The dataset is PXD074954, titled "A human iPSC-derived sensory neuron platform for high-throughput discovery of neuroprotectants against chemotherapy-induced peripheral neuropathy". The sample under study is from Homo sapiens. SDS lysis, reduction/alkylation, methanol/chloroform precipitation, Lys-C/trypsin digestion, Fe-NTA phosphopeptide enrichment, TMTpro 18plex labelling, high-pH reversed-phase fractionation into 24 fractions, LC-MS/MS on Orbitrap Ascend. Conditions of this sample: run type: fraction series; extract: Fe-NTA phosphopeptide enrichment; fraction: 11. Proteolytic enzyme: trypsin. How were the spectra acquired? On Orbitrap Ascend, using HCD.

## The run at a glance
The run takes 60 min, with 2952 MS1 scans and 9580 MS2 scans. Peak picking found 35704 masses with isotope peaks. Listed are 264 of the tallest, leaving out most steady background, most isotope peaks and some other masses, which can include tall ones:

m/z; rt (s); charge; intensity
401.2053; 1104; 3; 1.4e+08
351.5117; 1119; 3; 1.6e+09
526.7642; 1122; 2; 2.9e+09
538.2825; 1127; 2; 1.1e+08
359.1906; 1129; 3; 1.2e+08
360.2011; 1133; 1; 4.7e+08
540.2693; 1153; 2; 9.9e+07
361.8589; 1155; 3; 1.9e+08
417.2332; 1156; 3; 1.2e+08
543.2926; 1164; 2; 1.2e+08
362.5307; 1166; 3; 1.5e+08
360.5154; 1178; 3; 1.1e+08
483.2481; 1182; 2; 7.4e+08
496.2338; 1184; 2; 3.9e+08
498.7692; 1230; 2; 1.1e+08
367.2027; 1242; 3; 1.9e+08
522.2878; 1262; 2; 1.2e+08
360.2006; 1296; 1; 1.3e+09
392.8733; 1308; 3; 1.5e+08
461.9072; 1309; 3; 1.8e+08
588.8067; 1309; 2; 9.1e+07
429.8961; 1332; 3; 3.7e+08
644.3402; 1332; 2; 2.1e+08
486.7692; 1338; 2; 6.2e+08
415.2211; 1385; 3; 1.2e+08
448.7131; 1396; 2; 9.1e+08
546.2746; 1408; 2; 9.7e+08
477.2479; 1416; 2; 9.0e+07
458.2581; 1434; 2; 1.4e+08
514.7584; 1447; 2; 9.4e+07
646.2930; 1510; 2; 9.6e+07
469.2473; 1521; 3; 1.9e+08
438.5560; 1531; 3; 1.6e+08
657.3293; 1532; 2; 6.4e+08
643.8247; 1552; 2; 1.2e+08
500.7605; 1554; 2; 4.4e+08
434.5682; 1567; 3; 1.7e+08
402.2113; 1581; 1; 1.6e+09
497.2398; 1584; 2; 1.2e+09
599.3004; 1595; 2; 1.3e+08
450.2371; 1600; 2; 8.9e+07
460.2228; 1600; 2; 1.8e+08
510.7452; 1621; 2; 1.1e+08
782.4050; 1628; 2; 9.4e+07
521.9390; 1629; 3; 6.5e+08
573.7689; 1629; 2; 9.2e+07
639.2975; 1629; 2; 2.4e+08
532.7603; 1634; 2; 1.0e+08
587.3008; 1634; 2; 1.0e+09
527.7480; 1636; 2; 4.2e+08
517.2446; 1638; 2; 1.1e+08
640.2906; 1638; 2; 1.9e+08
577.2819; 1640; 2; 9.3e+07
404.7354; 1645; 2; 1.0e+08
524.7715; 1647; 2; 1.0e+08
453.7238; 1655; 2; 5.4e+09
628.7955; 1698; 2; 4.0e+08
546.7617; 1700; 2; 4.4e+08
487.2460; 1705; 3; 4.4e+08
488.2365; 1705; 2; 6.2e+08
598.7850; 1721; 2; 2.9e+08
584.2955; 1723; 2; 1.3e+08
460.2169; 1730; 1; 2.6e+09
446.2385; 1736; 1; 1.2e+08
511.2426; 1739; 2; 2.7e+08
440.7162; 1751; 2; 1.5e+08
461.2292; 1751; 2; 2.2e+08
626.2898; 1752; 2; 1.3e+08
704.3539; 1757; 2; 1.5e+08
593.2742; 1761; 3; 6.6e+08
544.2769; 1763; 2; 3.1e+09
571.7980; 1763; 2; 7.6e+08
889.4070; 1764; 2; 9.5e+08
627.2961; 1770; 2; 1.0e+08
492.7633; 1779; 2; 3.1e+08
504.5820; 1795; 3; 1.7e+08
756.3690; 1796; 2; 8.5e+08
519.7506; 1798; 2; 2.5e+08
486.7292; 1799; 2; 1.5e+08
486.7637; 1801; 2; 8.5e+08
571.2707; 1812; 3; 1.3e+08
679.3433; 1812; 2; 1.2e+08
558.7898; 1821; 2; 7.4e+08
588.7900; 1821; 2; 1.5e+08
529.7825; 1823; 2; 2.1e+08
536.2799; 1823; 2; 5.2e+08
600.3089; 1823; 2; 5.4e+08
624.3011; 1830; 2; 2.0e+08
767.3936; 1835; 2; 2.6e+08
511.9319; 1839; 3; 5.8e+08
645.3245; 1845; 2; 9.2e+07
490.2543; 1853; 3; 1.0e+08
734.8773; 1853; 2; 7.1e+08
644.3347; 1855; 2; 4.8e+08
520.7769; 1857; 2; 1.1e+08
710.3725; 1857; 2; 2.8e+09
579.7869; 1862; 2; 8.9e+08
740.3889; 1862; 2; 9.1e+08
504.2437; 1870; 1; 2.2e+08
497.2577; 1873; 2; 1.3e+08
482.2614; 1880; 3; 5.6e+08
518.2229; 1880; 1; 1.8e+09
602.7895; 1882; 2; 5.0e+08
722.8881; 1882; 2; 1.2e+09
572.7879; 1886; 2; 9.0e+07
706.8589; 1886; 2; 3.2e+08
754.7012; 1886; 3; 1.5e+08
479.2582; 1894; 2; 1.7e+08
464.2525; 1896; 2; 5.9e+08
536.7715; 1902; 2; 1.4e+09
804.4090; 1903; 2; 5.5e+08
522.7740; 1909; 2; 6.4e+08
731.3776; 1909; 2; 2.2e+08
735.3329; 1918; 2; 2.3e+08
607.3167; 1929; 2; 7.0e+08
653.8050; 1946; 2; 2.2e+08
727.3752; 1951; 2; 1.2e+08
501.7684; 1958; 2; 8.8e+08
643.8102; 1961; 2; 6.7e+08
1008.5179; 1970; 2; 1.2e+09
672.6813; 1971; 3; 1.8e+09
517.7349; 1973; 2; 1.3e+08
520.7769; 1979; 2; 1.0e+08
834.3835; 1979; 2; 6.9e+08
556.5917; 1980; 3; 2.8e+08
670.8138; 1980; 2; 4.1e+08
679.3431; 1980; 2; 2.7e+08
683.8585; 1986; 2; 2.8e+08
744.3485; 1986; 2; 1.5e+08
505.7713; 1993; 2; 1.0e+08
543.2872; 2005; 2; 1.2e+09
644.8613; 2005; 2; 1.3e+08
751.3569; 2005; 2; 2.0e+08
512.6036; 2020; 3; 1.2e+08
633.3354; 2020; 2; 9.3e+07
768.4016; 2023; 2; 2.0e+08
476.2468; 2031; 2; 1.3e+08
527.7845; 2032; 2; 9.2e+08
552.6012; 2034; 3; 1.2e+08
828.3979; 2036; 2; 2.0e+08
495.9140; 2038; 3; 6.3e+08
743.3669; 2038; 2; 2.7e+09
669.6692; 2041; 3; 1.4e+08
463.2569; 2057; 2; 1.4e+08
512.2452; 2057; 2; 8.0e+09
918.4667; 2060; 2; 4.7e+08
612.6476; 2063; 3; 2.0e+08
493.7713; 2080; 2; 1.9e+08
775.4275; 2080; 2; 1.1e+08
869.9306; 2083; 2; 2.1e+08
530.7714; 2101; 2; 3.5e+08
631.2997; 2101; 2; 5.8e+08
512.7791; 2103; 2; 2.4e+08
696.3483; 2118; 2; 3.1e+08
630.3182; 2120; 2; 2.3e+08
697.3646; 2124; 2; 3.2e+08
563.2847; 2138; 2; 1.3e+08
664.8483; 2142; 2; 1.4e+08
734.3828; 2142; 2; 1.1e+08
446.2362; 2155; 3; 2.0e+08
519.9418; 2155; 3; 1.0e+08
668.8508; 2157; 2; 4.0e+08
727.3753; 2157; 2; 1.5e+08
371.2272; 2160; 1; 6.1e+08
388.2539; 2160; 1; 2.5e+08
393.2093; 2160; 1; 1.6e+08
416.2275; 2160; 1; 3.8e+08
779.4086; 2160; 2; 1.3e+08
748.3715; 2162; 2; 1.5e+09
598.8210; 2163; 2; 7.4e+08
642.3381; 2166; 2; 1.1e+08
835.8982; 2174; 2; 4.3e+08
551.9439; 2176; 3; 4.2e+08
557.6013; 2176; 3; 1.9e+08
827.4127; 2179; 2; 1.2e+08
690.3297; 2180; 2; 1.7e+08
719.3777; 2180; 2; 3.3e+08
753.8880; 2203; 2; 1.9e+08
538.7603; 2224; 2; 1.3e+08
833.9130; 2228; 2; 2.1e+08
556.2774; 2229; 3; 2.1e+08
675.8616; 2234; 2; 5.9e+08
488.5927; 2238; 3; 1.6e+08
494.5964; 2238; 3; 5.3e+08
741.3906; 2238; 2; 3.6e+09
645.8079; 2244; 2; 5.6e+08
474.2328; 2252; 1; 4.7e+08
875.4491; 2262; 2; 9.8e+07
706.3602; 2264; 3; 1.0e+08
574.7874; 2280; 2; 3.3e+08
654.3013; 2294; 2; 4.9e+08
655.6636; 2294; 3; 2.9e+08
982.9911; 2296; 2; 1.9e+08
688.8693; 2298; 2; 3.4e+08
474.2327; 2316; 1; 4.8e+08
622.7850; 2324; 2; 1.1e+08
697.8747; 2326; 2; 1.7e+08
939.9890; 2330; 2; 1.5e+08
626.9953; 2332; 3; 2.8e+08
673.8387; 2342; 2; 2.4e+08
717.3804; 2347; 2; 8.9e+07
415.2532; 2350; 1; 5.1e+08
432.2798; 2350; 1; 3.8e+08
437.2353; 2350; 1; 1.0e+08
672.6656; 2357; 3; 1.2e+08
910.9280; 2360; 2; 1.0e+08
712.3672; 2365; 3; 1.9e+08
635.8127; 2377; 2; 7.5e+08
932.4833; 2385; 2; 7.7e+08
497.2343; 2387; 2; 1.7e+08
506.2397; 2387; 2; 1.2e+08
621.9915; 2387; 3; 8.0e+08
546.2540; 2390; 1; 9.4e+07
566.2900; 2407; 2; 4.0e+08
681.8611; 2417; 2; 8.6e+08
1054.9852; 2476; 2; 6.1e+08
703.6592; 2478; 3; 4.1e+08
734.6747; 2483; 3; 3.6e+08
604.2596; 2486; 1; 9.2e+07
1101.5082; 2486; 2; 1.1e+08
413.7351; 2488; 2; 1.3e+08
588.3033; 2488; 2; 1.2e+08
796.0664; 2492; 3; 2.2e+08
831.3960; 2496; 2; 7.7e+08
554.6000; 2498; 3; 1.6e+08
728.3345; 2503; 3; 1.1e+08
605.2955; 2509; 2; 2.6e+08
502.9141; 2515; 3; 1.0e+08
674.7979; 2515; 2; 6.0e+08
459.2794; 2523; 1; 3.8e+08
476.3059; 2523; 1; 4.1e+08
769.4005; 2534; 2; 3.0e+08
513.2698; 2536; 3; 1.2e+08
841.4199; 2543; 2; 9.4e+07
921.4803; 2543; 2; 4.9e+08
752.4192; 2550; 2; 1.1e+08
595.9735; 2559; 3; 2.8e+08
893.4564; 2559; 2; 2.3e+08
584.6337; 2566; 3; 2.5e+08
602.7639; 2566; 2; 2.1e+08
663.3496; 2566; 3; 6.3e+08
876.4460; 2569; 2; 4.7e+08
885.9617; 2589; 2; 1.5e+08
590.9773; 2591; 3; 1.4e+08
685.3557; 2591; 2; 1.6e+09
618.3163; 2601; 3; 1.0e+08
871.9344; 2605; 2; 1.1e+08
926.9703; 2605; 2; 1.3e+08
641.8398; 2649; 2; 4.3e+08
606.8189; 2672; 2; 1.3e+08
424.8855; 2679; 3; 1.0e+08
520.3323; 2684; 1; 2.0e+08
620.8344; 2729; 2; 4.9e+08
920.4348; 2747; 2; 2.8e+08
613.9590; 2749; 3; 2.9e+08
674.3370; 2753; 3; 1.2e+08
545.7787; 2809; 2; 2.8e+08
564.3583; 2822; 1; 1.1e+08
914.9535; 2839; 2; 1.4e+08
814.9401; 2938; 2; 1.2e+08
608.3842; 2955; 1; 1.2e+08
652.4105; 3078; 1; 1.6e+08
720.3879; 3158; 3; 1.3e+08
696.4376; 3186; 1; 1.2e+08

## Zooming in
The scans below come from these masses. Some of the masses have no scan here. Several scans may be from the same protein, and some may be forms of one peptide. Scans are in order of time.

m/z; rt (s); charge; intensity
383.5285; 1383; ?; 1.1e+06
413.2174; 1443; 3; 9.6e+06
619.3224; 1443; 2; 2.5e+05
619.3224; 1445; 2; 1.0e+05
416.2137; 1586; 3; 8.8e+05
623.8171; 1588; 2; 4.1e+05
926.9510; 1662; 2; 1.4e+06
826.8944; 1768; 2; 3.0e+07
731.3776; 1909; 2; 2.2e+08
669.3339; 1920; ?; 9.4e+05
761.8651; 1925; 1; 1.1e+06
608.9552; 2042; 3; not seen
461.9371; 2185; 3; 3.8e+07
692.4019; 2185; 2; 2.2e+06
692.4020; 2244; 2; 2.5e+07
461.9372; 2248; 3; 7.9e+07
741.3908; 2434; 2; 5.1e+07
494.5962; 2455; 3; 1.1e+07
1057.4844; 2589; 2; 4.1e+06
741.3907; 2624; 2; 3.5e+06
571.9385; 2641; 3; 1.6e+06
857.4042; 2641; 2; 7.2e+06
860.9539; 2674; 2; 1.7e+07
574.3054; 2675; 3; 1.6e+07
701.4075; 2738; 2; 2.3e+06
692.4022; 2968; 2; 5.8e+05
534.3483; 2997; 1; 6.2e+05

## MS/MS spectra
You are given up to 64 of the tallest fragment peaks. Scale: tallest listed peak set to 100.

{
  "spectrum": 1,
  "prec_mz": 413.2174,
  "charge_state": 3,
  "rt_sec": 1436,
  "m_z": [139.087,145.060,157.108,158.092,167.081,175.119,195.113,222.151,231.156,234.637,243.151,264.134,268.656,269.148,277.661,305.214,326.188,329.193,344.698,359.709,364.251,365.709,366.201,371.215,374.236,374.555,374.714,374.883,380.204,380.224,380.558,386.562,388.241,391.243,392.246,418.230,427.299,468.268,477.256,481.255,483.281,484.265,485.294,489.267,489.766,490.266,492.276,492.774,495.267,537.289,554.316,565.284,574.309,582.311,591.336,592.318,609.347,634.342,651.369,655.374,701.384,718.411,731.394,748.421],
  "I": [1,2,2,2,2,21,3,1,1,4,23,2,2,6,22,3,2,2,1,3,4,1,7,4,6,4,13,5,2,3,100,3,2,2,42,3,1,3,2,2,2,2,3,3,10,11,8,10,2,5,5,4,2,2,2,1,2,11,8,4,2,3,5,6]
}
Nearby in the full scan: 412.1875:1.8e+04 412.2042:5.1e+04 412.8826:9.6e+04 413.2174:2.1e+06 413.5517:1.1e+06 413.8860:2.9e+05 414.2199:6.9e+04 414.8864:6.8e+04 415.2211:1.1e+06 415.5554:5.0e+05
Matches:
1) [TMTpro]-SPPS[Phospho]PGRR (95%)
Matched peaks:
* 157.108 = y1-H2O+
* 158.092 = y1-NH3+
* 175.119 = y1+
* 195.113 = internal PP
* 234.637 = y4-NH3++
* 243.151 = y4++
* 277.661 = y5-H3PO4++
* 305.214 = tag ion
* 326.188 = y6-H3PO4++
* 364.251 = a1+
* 371.215 = y3-NH3+
* 374.714 = y7-H3PO4++
* 380.558 = p-H3PO4+++
* 388.241 = y3+
* 392.246 = b1+
* 468.268 = y4-NH3+
* 483.281 = b7-H3PO4++
* 485.294 = y4+
* 554.316 = y5-H3PO4+
* 651.369 = y6-H3PO4+
* 655.374 = b4-H3PO4+
* 748.421 = y7-H3PO4+

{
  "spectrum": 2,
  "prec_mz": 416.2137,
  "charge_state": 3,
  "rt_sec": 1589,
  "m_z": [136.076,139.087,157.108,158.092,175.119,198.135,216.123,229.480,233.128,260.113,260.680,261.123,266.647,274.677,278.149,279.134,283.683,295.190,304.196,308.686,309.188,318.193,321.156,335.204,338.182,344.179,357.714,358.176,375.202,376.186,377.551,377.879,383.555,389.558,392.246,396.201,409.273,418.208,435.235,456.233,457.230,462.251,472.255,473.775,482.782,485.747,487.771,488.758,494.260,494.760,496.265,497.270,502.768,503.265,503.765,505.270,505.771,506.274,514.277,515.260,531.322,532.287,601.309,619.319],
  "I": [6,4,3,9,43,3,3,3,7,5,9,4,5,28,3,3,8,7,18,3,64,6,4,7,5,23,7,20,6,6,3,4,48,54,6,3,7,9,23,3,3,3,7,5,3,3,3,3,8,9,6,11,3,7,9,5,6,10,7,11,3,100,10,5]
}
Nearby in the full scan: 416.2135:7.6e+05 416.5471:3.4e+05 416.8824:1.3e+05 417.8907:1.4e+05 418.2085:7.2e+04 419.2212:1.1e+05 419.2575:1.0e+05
Matches:
1) [TMTpro]-SRS[Phospho]PPYR (99%)
Matched peaks:
* 136.076 = immonium Y
* 157.108 = y1-H2O+
* 158.092 = y1-NH3+
* 175.119 = y1+
* 233.128 = internal PY-CO
* 261.123 = internal PY
* 266.647 = y4++
* 274.677 = b2++
* 309.188 = b3-H3PO4++
* 321.156 = y2-NH3+
* 338.182 = y2+
* 357.714 = b4-H3PO4++
* 358.176 = b3++
* 383.555 = p-H3PO4+++
* 392.246 = b1+
* 418.208 = y3-NH3+
* 435.235 = y3+
* 487.771 = b6-H3PO4++
* 514.277 = y4-H2O+
* 515.260 = y4-NH3+
* 531.322 = b2-NH3+
* 532.287 = y4+
* 601.309 = y5-H3PO4+

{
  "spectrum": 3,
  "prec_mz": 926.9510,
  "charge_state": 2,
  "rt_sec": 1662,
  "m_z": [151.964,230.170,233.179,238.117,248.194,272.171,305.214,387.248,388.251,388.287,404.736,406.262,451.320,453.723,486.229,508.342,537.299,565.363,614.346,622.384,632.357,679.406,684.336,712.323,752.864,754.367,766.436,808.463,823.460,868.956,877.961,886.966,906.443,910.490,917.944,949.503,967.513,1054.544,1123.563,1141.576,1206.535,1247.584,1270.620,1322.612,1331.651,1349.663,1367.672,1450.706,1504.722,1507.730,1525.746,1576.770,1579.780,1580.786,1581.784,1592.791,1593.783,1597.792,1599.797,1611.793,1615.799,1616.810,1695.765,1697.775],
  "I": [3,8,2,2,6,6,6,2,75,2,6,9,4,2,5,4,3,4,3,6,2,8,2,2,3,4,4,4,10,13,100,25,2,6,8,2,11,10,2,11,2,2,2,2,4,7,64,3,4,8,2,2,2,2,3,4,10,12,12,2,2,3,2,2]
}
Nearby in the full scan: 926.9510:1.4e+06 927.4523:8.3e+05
Matches:
1) [TMTpro]-T[Phospho]PESSGSGSGGGGK[TMTpro] (99%)
Matched peaks:
* 305.214 = tag ion
* 451.320 = y1+
* 486.229 = b1+
* 508.342 = y2+
* 565.363 = y3+
* 614.346 = b3-H3PO4+
* 622.384 = y4+
* 679.406 = y5+
* 684.336 = y13++
* 712.323 = b3+
* 766.436 = y6+
* 823.460 = y7+
* 877.961 = p-H3PO4++
* 910.490 = y8+
* 917.944 = p-H2O++
* 949.503 = y9-H2O+
* 967.513 = y9+
* 1054.544 = y10+
* 1123.563 = y11-H2O+
* 1141.576 = y11+
* 1247.584 = b12-H3PO4+
* 1270.620 = y12+
* 1349.663 = y13-H2O+
* 1367.672 = y13+

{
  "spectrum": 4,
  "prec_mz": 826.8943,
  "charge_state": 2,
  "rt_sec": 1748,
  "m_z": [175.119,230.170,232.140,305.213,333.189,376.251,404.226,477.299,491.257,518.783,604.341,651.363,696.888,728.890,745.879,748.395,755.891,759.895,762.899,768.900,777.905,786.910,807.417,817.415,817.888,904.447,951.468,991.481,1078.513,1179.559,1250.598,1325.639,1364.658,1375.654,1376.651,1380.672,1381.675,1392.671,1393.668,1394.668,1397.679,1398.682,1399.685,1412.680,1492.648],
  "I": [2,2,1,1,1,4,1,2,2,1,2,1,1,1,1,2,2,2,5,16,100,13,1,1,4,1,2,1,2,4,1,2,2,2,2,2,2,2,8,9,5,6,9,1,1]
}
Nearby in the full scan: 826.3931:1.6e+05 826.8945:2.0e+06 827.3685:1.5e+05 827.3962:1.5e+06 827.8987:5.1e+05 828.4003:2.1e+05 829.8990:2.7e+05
Matches:
1) [TMTpro]-ATSSSS[Phospho]GSLSATGR (70%)
2) [TMTpro]-ATSSS[Phospho]SGSLSATGR (25%)
Same sequence; the site is what is uncertain.
Matched peaks (best match):
* 175.119 = y1+
* 232.140 = y2+
* 305.213 = tag ion
* 333.189 = y3+
* 376.251 = b1+
* 404.226 = y4+
* 477.299 = b2+
* 491.257 = y5+
* 604.341 = y6+
* 651.363 = b4+
* 748.395 = y8+
* 777.905 = p-H3PO4++
* 807.417 = b6-H3PO4+
* 817.415 = y9-H3PO4+
* 817.888 = p-H2O++
* 904.447 = y10-H3PO4+
* 951.468 = b8-H3PO4+
* 991.481 = y11-H3PO4+
* 1078.513 = y12-H3PO4+
* 1179.559 = y13-H3PO4+

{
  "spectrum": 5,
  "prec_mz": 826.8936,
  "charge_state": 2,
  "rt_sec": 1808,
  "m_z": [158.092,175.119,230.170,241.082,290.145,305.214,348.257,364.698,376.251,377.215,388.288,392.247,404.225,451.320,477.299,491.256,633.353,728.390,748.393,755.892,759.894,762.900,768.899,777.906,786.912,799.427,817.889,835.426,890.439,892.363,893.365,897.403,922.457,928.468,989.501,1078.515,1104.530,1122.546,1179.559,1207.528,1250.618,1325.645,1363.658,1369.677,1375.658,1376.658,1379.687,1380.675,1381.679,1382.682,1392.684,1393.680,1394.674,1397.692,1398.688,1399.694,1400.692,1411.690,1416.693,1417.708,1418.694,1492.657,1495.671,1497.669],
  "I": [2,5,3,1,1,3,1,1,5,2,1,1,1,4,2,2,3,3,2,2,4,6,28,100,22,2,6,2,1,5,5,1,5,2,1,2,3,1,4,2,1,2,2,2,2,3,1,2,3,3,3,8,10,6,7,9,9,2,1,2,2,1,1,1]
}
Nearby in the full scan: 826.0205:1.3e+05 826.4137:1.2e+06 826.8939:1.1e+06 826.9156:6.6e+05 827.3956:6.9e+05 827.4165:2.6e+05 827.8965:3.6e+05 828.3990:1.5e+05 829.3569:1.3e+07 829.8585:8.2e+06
Matches:
1) [TMTpro]-ATSS[Phospho]SSGSLSATGR (55%)
2) [TMTpro]-ATS[Phospho]SSSGSLSATGR (40%)
Same sequence; the site is what is uncertain.
Matched peaks (best match):
* 158.092 = y1-NH3+
* 175.119 = y1+
* 305.214 = tag ion
* 348.257 = a1+
* 376.251 = b1+
* 404.225 = y4+
* 477.299 = b2+
* 491.256 = y5+
* 633.353 = b4-H3PO4+
* 748.393 = y8+
* 777.906 = p-H3PO4++
* 817.889 = p-H2O++
* 835.426 = y9+
* 922.457 = y10+
* 1078.515 = y12-H3PO4+
* 1179.559 = y13-H3PO4+

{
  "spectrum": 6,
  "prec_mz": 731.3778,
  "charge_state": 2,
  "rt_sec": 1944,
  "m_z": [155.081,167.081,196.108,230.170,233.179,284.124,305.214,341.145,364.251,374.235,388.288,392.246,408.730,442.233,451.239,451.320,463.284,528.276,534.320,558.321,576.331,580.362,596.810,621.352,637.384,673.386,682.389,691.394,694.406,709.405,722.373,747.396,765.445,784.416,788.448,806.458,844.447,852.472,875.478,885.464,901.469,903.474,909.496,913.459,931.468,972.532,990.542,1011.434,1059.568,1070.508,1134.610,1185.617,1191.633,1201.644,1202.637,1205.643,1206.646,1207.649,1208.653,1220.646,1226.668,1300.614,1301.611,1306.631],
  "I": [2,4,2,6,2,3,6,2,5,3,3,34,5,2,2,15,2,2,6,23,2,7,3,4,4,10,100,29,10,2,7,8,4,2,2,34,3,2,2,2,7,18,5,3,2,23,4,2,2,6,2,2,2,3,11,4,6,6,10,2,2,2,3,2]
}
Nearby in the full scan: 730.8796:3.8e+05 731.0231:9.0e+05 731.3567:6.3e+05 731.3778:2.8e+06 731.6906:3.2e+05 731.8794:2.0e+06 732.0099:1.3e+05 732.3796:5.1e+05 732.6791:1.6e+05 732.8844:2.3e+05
Matches:
1) [TMTpro]-SPS[Phospho]PEEK[TMTpro] (99%)
Matched peaks:
* 305.214 = tag ion
* 364.251 = a1+
* 392.246 = b1+
* 451.320 = y1+
* 558.321 = b3-H3PO4+
* 580.362 = y2+
* 682.389 = p-H3PO4++
* 691.394 = y3-H2O+
* 709.405 = y3+
* 722.373 = p-H2O++
* 784.416 = b5-H3PO4+
* 788.448 = y4-H2O+
* 806.458 = y4+
* 875.478 = y5-H3PO4+
* 913.459 = b6-H3PO4+
* 972.532 = y6-H3PO4+
* 1011.434 = b6+
* 1070.508 = y6+

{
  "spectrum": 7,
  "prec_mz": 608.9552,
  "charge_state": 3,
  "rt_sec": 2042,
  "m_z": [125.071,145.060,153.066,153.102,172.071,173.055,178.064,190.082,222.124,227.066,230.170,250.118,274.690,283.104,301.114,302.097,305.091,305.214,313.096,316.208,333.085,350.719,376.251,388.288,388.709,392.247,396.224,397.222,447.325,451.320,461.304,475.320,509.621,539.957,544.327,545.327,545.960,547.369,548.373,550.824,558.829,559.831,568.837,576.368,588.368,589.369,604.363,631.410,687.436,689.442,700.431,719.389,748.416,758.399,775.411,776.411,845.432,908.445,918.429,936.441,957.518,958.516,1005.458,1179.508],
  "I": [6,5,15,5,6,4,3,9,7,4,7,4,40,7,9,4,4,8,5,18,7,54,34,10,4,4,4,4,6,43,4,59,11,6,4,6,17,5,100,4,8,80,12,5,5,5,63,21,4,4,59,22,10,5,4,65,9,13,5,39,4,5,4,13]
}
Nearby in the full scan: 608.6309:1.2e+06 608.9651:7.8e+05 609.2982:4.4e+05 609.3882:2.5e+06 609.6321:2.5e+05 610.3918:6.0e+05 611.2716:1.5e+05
Matches:
1) [TMTpro]-AVEN[Deamidated]GC[Carbamidomethyl]C[Carbamidomethyl]T[Phospho]PK[TMTpro] (90%)
Matched peaks:
* 145.060 = internal N[Deamidated]G-CO
* 173.055 = internal N[Deamidated]G
* 274.690 = y2++
* 302.097 = internal EN[Deamidated]G
* 305.214 = tag ion
* 316.208 = y3-H3PO4++
* 333.085 = internal N[Deamidated]GC[Carbamidomethyl]
* 376.251 = b1+
* 396.224 = y4-H3PO4++
* 447.325 = a2+
* 451.320 = y1+
* 475.320 = b2+
* 548.373 = y2+
* 576.368 = a3+
* 604.363 = b3+
* 631.410 = y3-H3PO4+
* 719.389 = b4+
* 748.416 = a5+
* 758.399 = b5-H2O+
* 776.411 = b5+
* 908.445 = a6+
* 918.429 = b6-H2O+
* 936.441 = b6+
* 1179.508 = b8-H3PO4+

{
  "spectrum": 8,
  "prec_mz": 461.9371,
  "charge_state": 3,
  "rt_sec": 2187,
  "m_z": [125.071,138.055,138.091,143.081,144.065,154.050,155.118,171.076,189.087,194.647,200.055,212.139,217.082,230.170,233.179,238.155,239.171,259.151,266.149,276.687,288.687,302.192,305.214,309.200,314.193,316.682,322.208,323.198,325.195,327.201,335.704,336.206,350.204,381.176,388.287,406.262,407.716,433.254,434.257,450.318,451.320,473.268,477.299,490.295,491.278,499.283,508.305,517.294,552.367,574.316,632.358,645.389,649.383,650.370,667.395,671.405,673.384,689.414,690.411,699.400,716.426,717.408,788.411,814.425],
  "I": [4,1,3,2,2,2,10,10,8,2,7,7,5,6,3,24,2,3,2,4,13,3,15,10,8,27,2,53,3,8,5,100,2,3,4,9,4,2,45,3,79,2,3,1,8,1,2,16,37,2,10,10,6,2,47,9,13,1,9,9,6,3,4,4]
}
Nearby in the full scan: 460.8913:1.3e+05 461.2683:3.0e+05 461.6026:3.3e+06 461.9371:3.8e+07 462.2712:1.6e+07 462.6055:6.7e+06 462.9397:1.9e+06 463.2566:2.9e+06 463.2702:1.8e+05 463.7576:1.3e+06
Matches:
1) [TMTpro]-ET[Dehydrated]SLDTK[TMTpro] (90%)
Matched peaks:
* 276.687 = y2++
* 305.214 = tag ion
* 325.195 = y3-H2O++
* 406.262 = a1+
* 434.257 = b1+
* 451.320 = y1+
* 499.283 = b2-H2O+
* 517.294 = b2+
* 552.367 = y2+
* 649.383 = y3-H2O+
* 650.370 = y3-NH3+
* 667.395 = y3+
* 689.414 = a4+
* 699.400 = b4-H2O+
* 717.408 = b4+
* 814.425 = b5-H2O+

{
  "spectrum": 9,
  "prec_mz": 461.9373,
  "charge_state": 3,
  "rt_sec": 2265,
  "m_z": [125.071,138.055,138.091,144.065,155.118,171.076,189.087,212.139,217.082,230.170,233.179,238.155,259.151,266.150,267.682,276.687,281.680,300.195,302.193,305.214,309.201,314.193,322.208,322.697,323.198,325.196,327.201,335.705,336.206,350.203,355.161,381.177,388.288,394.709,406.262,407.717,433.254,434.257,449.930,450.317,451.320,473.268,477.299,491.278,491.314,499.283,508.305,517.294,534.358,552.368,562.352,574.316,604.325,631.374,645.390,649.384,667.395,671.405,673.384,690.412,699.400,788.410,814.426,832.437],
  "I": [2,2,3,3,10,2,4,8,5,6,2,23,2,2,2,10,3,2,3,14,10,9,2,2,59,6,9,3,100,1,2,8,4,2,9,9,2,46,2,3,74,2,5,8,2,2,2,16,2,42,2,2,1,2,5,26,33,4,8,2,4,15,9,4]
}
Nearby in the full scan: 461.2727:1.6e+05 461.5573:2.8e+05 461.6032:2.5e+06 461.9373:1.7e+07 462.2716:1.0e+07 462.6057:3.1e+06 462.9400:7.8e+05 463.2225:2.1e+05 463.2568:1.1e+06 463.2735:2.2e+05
The same precursor as scan 8. The peaks in common include scan 8's b1+, b2+, y1+, y2+, y2++ and y3+.
Matches:
1) [TMTpro]-ET[Dehydrated]SLDTK[TMTpro] (90%)
Matched peaks:
* 171.076 = internal T[Dehydrated]S
* 189.087 = internal DT-CO
* 217.082 = internal DT
* 267.682 = y2-H2O++
* 276.687 = y2++
* 305.214 = tag ion
* 325.196 = y3-H2O++
* 406.262 = a1+
* 434.257 = b1+
* 451.320 = y1+
* 499.283 = b2-H2O+
* 517.294 = b2+
* 534.358 = y2-H2O+
* 552.368 = y2+
* 604.325 = b3+
* 649.384 = y3-H2O+
* 667.395 = y3+
* 699.400 = b4-H2O+
* 814.426 = b5-H2O+
* 832.437 = b5+

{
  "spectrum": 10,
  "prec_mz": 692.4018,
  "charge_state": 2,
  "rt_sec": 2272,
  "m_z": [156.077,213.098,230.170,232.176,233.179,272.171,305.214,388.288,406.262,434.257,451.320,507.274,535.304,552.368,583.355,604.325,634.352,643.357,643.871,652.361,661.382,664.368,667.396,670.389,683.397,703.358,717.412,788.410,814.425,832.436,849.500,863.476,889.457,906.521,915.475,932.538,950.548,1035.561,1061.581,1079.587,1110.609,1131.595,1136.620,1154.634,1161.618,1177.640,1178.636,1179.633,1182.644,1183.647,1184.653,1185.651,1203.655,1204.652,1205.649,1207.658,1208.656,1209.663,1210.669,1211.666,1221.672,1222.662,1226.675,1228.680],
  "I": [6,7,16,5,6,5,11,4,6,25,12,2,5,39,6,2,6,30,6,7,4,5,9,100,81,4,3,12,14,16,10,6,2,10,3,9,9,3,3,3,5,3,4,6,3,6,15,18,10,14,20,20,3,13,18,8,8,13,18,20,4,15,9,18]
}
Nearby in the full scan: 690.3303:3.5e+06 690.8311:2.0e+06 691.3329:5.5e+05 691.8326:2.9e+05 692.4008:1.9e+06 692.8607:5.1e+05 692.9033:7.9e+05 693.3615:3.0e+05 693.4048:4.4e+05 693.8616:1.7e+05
Same neutral mass as scan 8, at another charge. A modification may sit on another residue here, which would move the fragments between the two sites. Shared peaks include scan 8's b1+, b4+, y1+, y2+ and y3+.
Matches:
1) [TMTpro]-ETS[Dehydrated]LDTK[TMTpro] (85%)
Matched peaks:
* 305.214 = tag ion
* 406.262 = a1+
* 434.257 = b1+
* 451.320 = y1+
* 535.304 = b2+
* 552.368 = y2+
* 604.325 = b3+
* 667.396 = y3+
* 683.397 = p-H2O++
* 717.412 = b4+
* 814.425 = b5-H2O+
* 832.436 = b5+
* 849.500 = y5+
* 915.475 = b6-H2O+
* 932.538 = y6-H2O+
* 950.548 = y6+

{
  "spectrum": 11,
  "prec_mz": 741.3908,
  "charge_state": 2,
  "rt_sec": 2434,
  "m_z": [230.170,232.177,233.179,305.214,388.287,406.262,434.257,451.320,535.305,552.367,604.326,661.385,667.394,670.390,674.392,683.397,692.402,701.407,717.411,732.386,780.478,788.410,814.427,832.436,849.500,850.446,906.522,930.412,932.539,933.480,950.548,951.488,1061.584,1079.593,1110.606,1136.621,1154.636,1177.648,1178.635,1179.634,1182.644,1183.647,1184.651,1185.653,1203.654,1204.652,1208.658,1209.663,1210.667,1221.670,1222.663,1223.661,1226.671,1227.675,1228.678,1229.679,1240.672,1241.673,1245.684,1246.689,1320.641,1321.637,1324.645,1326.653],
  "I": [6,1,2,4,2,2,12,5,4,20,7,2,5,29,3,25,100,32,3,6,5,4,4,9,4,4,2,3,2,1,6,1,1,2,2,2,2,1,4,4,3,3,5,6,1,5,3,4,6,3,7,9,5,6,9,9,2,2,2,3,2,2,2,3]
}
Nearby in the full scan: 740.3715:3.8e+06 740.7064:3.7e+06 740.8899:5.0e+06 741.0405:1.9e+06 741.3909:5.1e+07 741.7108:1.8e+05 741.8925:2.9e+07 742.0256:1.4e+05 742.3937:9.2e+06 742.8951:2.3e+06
Relative to scan 9, the neutral mass is about 97.98 Da heavier. Shared peaks include scan 9's b1+, y1+, y2+ and y3+. Moved by the same mass: that scan's b5+ to 930.412.
Matches:
1) [TMTpro]-ETS[Phospho]LDTK[TMTpro] (98%)
Matched peaks:
* 305.214 = tag ion
* 406.262 = a1+
* 434.257 = b1+
* 451.320 = y1+
* 535.305 = b2+
* 552.367 = y2+
* 604.326 = b3-H3PO4+
* 667.394 = y3+
* 692.402 = p-H3PO4++
* 717.411 = b4-H3PO4+
* 732.386 = p-H2O++
* 780.478 = y4+
* 832.436 = b5-H3PO4+
* 849.500 = y5-H3PO4+
* 930.412 = b5+
* 933.480 = b6-H3PO4+
* 950.548 = y6-H3PO4+

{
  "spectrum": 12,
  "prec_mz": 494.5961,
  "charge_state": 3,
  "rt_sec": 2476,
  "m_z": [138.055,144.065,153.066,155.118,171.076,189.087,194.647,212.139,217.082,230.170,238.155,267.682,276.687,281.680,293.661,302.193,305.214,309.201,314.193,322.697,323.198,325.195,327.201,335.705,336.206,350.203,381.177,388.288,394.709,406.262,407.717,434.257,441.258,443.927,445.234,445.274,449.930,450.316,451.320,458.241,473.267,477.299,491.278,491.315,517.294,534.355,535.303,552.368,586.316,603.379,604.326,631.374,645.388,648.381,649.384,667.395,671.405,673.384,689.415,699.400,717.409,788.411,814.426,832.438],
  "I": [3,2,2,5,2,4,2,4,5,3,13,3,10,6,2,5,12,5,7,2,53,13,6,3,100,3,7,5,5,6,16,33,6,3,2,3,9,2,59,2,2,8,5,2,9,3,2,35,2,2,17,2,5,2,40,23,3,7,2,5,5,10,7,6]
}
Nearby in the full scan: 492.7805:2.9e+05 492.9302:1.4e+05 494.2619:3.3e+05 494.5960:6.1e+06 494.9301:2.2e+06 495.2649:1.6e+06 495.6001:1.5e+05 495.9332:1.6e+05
Same neutral mass as scan 11, at another charge. Recurring here: that scan's b1+, b2+, y1+, y2+ and y3+.
Matches:
1) [TMTpro]-ETS[Phospho]LDTK[TMTpro] (95%)
Matched peaks:
* 189.087 = internal DT-CO
* 217.082 = internal DT
* 267.682 = y2-H2O++
* 276.687 = y2++
* 305.214 = tag ion
* 325.195 = y3-H2O++
* 406.262 = a1+
* 434.257 = b1+
* 451.320 = y1+
* 517.294 = b2-H2O+
* 534.355 = y2-H2O+
* 535.303 = b2+
* 552.368 = y2+
* 604.326 = b3-H3PO4+
* 649.384 = y3-H2O+
* 667.395 = y3+
* 717.409 = b4-H3PO4+
* 832.438 = b5-H3PO4+

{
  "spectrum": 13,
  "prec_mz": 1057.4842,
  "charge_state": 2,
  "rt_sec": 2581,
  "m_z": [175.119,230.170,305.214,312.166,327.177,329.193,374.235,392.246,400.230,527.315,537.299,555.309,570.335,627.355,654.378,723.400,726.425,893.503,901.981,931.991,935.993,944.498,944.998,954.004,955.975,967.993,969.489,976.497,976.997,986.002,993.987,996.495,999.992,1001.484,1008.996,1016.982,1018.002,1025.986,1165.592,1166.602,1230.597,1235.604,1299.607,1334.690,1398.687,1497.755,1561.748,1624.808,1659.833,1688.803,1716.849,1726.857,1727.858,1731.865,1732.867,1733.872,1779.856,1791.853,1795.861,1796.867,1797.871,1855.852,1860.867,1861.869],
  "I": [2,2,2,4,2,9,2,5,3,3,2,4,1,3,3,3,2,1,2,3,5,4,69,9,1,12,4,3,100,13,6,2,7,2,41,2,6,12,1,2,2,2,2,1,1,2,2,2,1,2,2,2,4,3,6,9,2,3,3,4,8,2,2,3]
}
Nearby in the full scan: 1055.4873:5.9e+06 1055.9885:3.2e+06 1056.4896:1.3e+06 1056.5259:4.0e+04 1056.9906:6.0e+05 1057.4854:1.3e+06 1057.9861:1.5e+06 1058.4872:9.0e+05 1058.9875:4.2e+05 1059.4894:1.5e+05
Matches:
1) [TMTpro]-SYVS[Phospho]SGEM[Oxidation]M[Oxidation]VGGLAPGR (65%)
2) [TMTpro]-SYVSS[Phospho]GEM[Oxidation]M[Oxidation]VGGLAPGR (25%)
Same sequence; the site is what is uncertain.
Matched peaks (best match):
* 175.119 = y1+
* 305.214 = tag ion
* 312.166 = y3-NH3+
* 329.193 = y3+
* 392.246 = b1+
* 400.230 = y4+
* 527.315 = a2+
* 537.299 = b2-H2O+
* 555.309 = b2+
* 570.335 = y6+
* 627.355 = y7+
* 654.378 = b3+
* 723.400 = b4-H3PO4+
* 726.425 = y8+
* 996.495 = b7-H3PO4+

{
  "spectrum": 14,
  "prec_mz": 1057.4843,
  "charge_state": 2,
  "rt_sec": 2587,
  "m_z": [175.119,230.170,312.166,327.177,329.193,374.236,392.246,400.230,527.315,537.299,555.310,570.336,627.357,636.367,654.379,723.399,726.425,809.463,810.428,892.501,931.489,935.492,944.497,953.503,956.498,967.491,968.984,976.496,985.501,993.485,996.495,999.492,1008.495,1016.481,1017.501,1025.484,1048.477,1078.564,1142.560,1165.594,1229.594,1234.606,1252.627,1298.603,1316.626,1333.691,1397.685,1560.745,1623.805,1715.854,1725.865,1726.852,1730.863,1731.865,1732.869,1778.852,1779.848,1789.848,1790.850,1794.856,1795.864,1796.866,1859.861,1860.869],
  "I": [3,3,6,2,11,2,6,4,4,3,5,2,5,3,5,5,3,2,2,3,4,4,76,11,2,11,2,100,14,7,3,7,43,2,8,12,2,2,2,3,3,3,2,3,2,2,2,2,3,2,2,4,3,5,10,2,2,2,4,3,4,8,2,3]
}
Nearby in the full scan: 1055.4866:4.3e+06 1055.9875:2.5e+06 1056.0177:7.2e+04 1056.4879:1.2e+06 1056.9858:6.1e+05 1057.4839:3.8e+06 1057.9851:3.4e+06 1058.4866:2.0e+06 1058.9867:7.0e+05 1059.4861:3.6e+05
Matches:
1) [TMTpro]-SYVS[Phospho]SGEM[Oxidation]M[Oxidation]VGGLAPGR (80%)
2) [TMTpro]-SYVSS[Phospho]GEM[Oxidation]M[Oxidation]VGGLAPGR (20%)
Same sequence; the site is what is uncertain.
Matched peaks (best match):
* 175.119 = y1+
* 312.166 = y3-NH3+
* 329.193 = y3+
* 392.246 = b1+
* 400.230 = y4+
* 527.315 = a2+
* 537.299 = b2-H2O+
* 555.310 = b2+
* 570.336 = y6+
* 627.357 = y7+
* 636.367 = b3-H2O+
* 654.379 = b3+
* 723.399 = b4-H3PO4+
* 726.425 = y8+
* 809.463 = y9-CH4SO+
* 810.428 = b5-H3PO4+
* 956.498 = y10-CH4SO+
* 996.495 = b7-H3PO4+
* 1008.495 = p-H3PO4++
* 1025.484 = p-CH4SO++
* 1048.477 = p-H2O++
* 1142.560 = y12-CH4SO+
* 1229.594 = y13-CH4SO+

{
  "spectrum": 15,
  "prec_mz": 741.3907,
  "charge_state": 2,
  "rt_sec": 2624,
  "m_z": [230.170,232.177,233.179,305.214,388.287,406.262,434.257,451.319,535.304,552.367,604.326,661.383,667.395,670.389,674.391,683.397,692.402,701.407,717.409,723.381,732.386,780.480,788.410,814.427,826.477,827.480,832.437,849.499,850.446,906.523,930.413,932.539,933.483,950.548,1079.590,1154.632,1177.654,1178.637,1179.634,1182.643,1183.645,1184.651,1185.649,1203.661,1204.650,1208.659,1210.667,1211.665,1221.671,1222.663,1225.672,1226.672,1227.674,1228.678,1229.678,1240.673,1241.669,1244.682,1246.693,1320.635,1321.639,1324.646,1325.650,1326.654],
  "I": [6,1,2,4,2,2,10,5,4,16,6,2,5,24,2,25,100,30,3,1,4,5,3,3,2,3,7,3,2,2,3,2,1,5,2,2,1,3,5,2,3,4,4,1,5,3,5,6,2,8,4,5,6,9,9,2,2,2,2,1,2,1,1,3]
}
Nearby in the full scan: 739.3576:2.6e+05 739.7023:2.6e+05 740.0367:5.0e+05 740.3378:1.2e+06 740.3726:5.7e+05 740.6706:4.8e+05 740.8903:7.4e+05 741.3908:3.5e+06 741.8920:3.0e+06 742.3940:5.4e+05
Same precursor as scan 11, but 3 min later. Shared peaks include scan 11's b1+, b2+, b5+, y1+, y2+, y3+ and y4+.
Matches:
1) [TMTpro]-ETS[Phospho]LDTK[TMTpro] (98%)
Matched peaks:
* 305.214 = tag ion
* 406.262 = a1+
* 434.257 = b1+
* 451.319 = y1+
* 535.304 = b2+
* 552.367 = y2+
* 604.326 = b3-H3PO4+
* 667.395 = y3+
* 692.402 = p-H3PO4++
* 717.409 = b4-H3PO4+
* 732.386 = p-H2O++
* 780.480 = y4+
* 832.437 = b5-H3PO4+
* 849.499 = y5-H3PO4+
* 930.413 = b5+
* 933.483 = b6-H3PO4+
* 950.548 = y6-H3PO4+

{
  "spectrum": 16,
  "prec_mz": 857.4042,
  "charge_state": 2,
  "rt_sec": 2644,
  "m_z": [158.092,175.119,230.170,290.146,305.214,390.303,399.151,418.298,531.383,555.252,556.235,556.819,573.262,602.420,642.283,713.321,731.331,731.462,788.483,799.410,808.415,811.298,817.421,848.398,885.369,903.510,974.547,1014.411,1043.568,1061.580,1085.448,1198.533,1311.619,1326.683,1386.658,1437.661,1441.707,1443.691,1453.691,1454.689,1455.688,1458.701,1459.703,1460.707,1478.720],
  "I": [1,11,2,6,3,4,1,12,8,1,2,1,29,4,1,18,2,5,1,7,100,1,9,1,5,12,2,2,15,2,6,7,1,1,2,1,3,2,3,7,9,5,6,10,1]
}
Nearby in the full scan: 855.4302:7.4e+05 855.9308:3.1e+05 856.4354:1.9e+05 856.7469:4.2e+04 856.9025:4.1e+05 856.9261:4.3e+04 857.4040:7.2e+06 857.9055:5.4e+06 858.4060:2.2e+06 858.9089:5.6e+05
Matches:
1) [TMTpro]-LIAEGDAS[Phospho]PGEDR (99%)
Matched peaks:
* 158.092 = y1-NH3+
* 175.119 = y1+
* 290.146 = y2+
* 305.214 = tag ion
* 390.303 = a1+
* 399.151 = internal PGED
* 418.298 = b1+
* 531.383 = b2+
* 555.252 = y5-H2O+
* 556.235 = y5-NH3+
* 573.262 = y5+
* 602.420 = b3+
* 642.283 = y6-H3PO4+
* 713.321 = y7-H3PO4+
* 731.462 = b4+
* 788.483 = b5+
* 808.415 = p-H3PO4++
* 811.298 = y7+
* 848.398 = p-H2O++
* 885.369 = y9-H3PO4+
* 903.510 = b6+
* 974.547 = b7+
* 1014.411 = y10-H3PO4+
* 1043.568 = b8-H3PO4+
* 1085.448 = y11-H3PO4+
* 1198.533 = y12-H3PO4+
* 1326.683 = b11-H3PO4+
* 1441.707 = b12-H3PO4+

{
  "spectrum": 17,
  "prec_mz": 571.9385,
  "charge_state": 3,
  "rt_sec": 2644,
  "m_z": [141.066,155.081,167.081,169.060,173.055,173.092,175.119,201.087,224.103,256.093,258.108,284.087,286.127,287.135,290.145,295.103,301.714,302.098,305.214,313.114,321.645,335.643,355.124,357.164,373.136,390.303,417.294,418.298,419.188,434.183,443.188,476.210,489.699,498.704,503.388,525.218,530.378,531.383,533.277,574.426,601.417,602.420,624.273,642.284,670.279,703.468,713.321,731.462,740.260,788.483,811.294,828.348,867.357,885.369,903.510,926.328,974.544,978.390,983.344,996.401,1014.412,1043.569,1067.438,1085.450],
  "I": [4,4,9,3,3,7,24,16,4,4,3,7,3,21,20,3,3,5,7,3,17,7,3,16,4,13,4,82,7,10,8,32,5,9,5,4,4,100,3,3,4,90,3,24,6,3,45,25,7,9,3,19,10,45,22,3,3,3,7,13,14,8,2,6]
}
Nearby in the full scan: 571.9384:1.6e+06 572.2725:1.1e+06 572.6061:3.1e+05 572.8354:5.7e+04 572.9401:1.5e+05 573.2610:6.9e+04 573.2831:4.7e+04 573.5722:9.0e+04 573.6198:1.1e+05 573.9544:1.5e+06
The same neutral mass as scan 16, at another charge and at about the same time. Shared peaks include scan 16's b3+, b4+, b5+, b6+, b7+, y1+, y2+ and y7+.
Matches:
1) [TMTpro]-LIAEGDAS[Phospho]PGEDR (99%)
Matched peaks:
* 155.081 = internal PG
* 173.055 = internal GD
* 173.092 = internal AE-CO
* 175.119 = y1+
* 201.087 = internal AE
* 258.108 = internal AEG
* 284.087 = internal EGD-H2O
* 287.135 = y5++
* 290.145 = y2+
* 302.098 = internal EGD
* 305.214 = tag ion
* 321.645 = y6-H3PO4++
* 357.164 = y7-H3PO4++
* 373.136 = internal AEGD
* 390.303 = a1+
* 418.298 = b1+
* 419.188 = y3+
* 443.188 = y9-H3PO4++
* 476.210 = y4+
* 503.388 = a2+
* 531.383 = b2+
* 574.426 = a3+
* 602.420 = b3+
* 642.284 = y6-H3PO4+
* 703.468 = a4+
* 713.321 = y7-H3PO4+
* 731.462 = b4+
* 740.260 = y6+
* 788.483 = b5+
* 811.294 = y7+
* 828.348 = y8-H3PO4+
* 885.369 = y9-H3PO4+
* 903.510 = b6+
* 926.328 = y8+
* 974.544 = b7+
* 983.344 = y9+
* 1014.412 = y10-H3PO4+
* 1043.569 = b8-H3PO4+
* 1085.450 = y11-H3PO4+

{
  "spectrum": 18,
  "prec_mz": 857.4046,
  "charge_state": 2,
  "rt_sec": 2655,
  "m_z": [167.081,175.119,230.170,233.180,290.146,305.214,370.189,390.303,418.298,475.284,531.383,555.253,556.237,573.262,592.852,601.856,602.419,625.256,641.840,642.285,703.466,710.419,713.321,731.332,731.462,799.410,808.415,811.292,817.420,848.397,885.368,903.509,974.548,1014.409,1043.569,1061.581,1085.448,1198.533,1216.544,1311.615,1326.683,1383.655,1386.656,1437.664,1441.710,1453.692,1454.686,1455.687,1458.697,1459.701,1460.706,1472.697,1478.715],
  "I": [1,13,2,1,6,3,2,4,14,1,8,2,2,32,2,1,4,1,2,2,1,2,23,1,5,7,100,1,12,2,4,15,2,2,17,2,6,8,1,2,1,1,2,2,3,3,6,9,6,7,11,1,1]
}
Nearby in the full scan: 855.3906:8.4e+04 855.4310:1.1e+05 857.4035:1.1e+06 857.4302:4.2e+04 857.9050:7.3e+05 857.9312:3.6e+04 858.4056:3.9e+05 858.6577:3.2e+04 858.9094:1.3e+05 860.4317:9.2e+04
Same precursor as scan 16 and at about the same time. Shared peaks include that scan's b3+, b4+, b6+, b7+, y1+, y2+, y5+ and y7+.
Matches:
1) [TMTpro]-LIAEGDAS[Phospho]PGEDR (99%)
Matched peaks:
* 175.119 = y1+
* 290.146 = y2+
* 305.214 = tag ion
* 390.303 = a1+
* 418.298 = b1+
* 531.383 = b2+
* 555.253 = y5-H2O+
* 556.237 = y5-NH3+
* 573.262 = y5+
* 602.419 = b3+
* 642.285 = y6-H3PO4+
* 703.466 = a4+
* 713.321 = y7-H3PO4+
* 731.462 = b4+
* 808.415 = p-H3PO4++
* 811.292 = y7+
* 848.397 = p-H2O++
* 885.368 = y9-H3PO4+
* 903.509 = b6+
* 974.548 = b7+
* 1014.409 = y10-H3PO4+
* 1043.569 = b8-H3PO4+
* 1085.448 = y11-H3PO4+
* 1198.533 = y12-H3PO4+
* 1326.683 = b11-H3PO4+
* 1441.710 = b12-H3PO4+

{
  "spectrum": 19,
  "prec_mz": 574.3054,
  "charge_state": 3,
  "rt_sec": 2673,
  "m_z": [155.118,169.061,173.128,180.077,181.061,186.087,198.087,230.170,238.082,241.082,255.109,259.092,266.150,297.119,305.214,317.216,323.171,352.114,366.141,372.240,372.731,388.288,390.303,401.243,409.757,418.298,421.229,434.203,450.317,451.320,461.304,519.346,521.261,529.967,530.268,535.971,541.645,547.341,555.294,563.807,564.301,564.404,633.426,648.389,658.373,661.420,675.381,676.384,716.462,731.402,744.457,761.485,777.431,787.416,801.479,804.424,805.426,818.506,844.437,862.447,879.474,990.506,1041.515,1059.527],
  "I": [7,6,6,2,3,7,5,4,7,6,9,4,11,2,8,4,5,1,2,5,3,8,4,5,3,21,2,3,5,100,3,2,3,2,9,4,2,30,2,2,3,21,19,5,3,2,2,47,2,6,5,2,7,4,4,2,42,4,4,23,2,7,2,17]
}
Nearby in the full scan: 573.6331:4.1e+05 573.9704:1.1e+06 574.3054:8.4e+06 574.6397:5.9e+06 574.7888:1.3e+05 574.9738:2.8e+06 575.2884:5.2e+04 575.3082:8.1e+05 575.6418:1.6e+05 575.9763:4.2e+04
Matches:
1) [TMTpro]-LEEEGQS[Phospho]LK[TMTpro] (99%)
Matched peaks:
* 186.087 = internal GQ
* 241.082 = internal EE-H2O
* 259.092 = internal EE
* 305.214 = tag ion
* 317.216 = y3-H3PO4++
* 390.303 = a1+
* 409.757 = y5-H3PO4++
* 418.298 = b1+
* 421.229 = y4-H2O++
* 451.320 = y1+
* 519.346 = a2+
* 541.645 = p-H3PO4+++
* 547.341 = b2+
* 564.404 = y2+
* 633.426 = y3-H3PO4+
* 648.389 = a3+
* 658.373 = b3-H2O+
* 676.384 = b3+
* 731.402 = y3+
* 761.485 = y4-H3PO4+
* 777.431 = a4+
* 787.416 = b4-H2O+
* 805.426 = b4+
* 818.506 = y5-H3PO4+
* 844.437 = b5-H2O+
* 862.447 = b5+
* 990.506 = b6+
* 1059.527 = b7-H3PO4+

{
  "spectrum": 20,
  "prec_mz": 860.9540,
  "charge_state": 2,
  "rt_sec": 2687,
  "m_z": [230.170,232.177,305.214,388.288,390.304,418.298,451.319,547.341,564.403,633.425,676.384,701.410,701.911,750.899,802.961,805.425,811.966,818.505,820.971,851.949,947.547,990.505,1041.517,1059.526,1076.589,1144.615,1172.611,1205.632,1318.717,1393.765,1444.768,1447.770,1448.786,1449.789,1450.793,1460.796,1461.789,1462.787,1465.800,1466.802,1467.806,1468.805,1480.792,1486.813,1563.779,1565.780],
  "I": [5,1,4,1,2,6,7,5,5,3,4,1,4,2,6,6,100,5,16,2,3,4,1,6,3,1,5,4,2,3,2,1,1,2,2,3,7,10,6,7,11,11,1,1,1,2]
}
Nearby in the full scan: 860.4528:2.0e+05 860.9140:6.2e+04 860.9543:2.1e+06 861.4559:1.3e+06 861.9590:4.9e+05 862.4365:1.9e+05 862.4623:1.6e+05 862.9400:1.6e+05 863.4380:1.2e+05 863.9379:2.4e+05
The same neutral mass as scan 19, at another charge and at about the same time. Shared peaks include that scan's b1+, b2+, b3+, b4+, b6+, y1+ and y2+.
Matches:
1) [TMTpro]-LEEEGQS[Phospho]LK[TMTpro] (99%)
Matched peaks:
* 305.214 = tag ion
* 390.304 = a1+
* 418.298 = b1+
* 451.319 = y1+
* 547.341 = b2+
* 564.403 = y2+
* 633.425 = y3-H3PO4+
* 676.384 = b3+
* 805.425 = b4+
* 811.966 = p-H3PO4++
* 818.505 = y5-H3PO4+
* 851.949 = p-H2O++
* 947.547 = y6-H3PO4+
* 990.505 = b6+
* 1059.526 = b7-H3PO4+
* 1076.589 = y7-H3PO4+
* 1172.611 = b8-H3PO4+
* 1205.632 = y8-H3PO4+

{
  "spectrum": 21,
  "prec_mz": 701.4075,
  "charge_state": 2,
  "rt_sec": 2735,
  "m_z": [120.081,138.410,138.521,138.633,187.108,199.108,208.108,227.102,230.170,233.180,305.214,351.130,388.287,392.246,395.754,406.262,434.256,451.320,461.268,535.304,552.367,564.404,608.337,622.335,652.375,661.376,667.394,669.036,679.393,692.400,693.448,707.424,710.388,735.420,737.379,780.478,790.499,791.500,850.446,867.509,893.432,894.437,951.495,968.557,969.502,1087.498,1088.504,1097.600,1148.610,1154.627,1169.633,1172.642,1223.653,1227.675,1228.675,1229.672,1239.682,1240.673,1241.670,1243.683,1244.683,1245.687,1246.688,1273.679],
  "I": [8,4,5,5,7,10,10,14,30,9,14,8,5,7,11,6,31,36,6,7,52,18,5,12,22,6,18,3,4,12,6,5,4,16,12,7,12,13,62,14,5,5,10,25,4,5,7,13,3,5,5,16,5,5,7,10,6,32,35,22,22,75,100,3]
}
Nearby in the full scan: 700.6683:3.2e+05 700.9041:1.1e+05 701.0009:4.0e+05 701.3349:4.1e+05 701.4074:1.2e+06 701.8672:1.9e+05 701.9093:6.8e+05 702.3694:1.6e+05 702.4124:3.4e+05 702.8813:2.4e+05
Relative to scan 9, this peptide measures about 18.01 Da heavier. The peaks in common include scan 9's b1+, y1+, y2+ and y3+. Shifted by that mass: scan 9's b2+ to 535.304, b3+ to 622.335, b5+ to 850.446.
Matches:
1) [TMTpro]-ETSLDTK[TMTpro] (99%)
Matched peaks:
* 305.214 = tag ion
* 406.262 = a1+
* 434.256 = b1+
* 451.320 = y1+
* 535.304 = b2+
* 552.367 = y2+
* 622.335 = b3+
* 667.394 = y3+
* 692.400 = p-H2O++
* 707.424 = a4+
* 735.420 = b4+
* 780.478 = y4+
* 850.446 = b5+
* 867.509 = y5+
* 951.495 = b6+
* 968.557 = y6+

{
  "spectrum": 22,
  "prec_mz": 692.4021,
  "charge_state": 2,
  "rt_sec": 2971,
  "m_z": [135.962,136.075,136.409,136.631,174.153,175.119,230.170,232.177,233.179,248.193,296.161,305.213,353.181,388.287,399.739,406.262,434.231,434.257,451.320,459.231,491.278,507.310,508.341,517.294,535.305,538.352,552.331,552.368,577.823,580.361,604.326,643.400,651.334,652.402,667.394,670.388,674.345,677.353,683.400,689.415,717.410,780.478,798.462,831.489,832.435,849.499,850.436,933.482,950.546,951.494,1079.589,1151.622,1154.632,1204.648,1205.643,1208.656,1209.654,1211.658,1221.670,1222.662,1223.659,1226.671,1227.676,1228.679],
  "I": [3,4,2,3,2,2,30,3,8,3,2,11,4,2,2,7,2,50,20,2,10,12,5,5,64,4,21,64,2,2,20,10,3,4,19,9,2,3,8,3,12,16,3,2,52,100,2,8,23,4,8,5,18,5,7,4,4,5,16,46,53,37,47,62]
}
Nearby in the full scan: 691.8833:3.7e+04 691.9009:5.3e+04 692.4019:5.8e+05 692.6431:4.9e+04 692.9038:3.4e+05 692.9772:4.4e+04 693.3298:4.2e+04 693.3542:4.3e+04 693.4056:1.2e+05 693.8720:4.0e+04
The same neutral mass as scan 8, at another charge, but 13 min later. A modification may sit on another residue here, which would move the fragments between the two sites. Shared peaks include that scan's b1+, b4+, y1+, y2+ and y3+.
Matches:
1) [TMTpro]-ETS[Dehydrated]LDTK[TMTpro] (90%)
Matched peaks:
* 305.213 = tag ion
* 406.262 = a1+
* 434.257 = b1+
* 451.320 = y1+
* 507.310 = a2+
* 517.294 = b2-H2O+
* 535.305 = b2+
* 552.368 = y2+
* 604.326 = b3+
* 667.394 = y3+
* 683.400 = p-H2O++
* 689.415 = a4+
* 717.410 = b4+
* 780.478 = y4+
* 831.489 = y5-H2O+
* 832.435 = b5+
* 849.499 = y5+
* 933.482 = b6+
* 950.546 = y6+

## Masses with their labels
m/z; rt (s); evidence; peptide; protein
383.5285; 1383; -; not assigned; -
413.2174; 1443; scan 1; [TMTpro]-SPPS[Phospho]PGRR; LMNB2
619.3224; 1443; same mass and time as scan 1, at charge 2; [TMTpro]-SPPS[Phospho]PGRR; LMNB2
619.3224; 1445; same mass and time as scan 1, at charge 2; [TMTpro]-SPPS[Phospho]PGRR; LMNB2
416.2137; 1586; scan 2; [TMTpro]-SRS[Phospho]PPYR; RBBP6
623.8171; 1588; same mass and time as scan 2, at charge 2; [TMTpro]-SRS[Phospho]PPYR; RBBP6
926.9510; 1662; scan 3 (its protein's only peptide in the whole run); [TMTpro]-T[Phospho]PESSGSGSGGGGK[TMTpro]; ZNF703 (rests on one peptide)
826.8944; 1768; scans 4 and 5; [TMTpro]-ATSSSS[Phospho]GSLSATGR (site uncertain); LMNB2
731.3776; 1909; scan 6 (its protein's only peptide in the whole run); [TMTpro]-SPS[Phospho]PEEK[TMTpro]; DNAJB2 (or a close relative) (rests on one peptide)
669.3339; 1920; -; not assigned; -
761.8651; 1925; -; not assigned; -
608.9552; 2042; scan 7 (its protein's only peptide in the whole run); [TMTpro]-AVEN[Deamidated]GC[Carbamidomethyl]C[Carbamidomethyl]T[Phospho]PK[TMTpro]; DNMT3A (rests on one peptide)
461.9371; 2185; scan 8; [TMTpro]-ET[Dehydrated]SLDTK[TMTpro]; GFAP
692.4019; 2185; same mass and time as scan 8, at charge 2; [TMTpro]-ET[Dehydrated]SLDTK[TMTpro]; GFAP
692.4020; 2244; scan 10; [TMTpro]-ETS[Dehydrated]LDTK[TMTpro]; GFAP
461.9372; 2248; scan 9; [TMTpro]-ET[Dehydrated]SLDTK[TMTpro]; GFAP
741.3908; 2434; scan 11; [TMTpro]-ETS[Phospho]LDTK[TMTpro]; GFAP
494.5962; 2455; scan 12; [TMTpro]-ETS[Phospho]LDTK[TMTpro]; GFAP
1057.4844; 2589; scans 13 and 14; [TMTpro]-SYVS[Phospho]SGEM[Oxidation]M[Oxidation]VGGLAPGR (site uncertain); GFAP
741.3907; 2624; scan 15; [TMTpro]-ETS[Phospho]LDTK[TMTpro]; GFAP
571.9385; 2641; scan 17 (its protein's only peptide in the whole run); [TMTpro]-LIAEGDAS[Phospho]PGEDR; HCN4 (rests on one peptide)
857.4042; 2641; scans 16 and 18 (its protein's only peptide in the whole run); [TMTpro]-LIAEGDAS[Phospho]PGEDR; HCN4 (rests on one peptide)
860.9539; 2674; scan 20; [TMTpro]-LEEEGQS[Phospho]LK[TMTpro]; GFAP
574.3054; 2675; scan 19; [TMTpro]-LEEEGQS[Phospho]LK[TMTpro]; GFAP
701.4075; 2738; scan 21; [TMTpro]-ETSLDTK[TMTpro]; GFAP
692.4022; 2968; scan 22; [TMTpro]-ETS[Dehydrated]LDTK[TMTpro]; GFAP
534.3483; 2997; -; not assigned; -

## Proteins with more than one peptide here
- Scans 1, 4 and 5: 2 peptides of Lamin-B2 (LMNB2, Q03252). These scans cover residues 2-9 and 417-430 of its 620 residues.
- Scans 8, 9, 10, 11, 12, 13, 14, 15, 19, 20, 21 and 22: 3 peptides of Glial fibrillary acidic protein (GFAP, P14136). These scans cover residues 13-29, 331-339 and 391-397 of its 432 residues.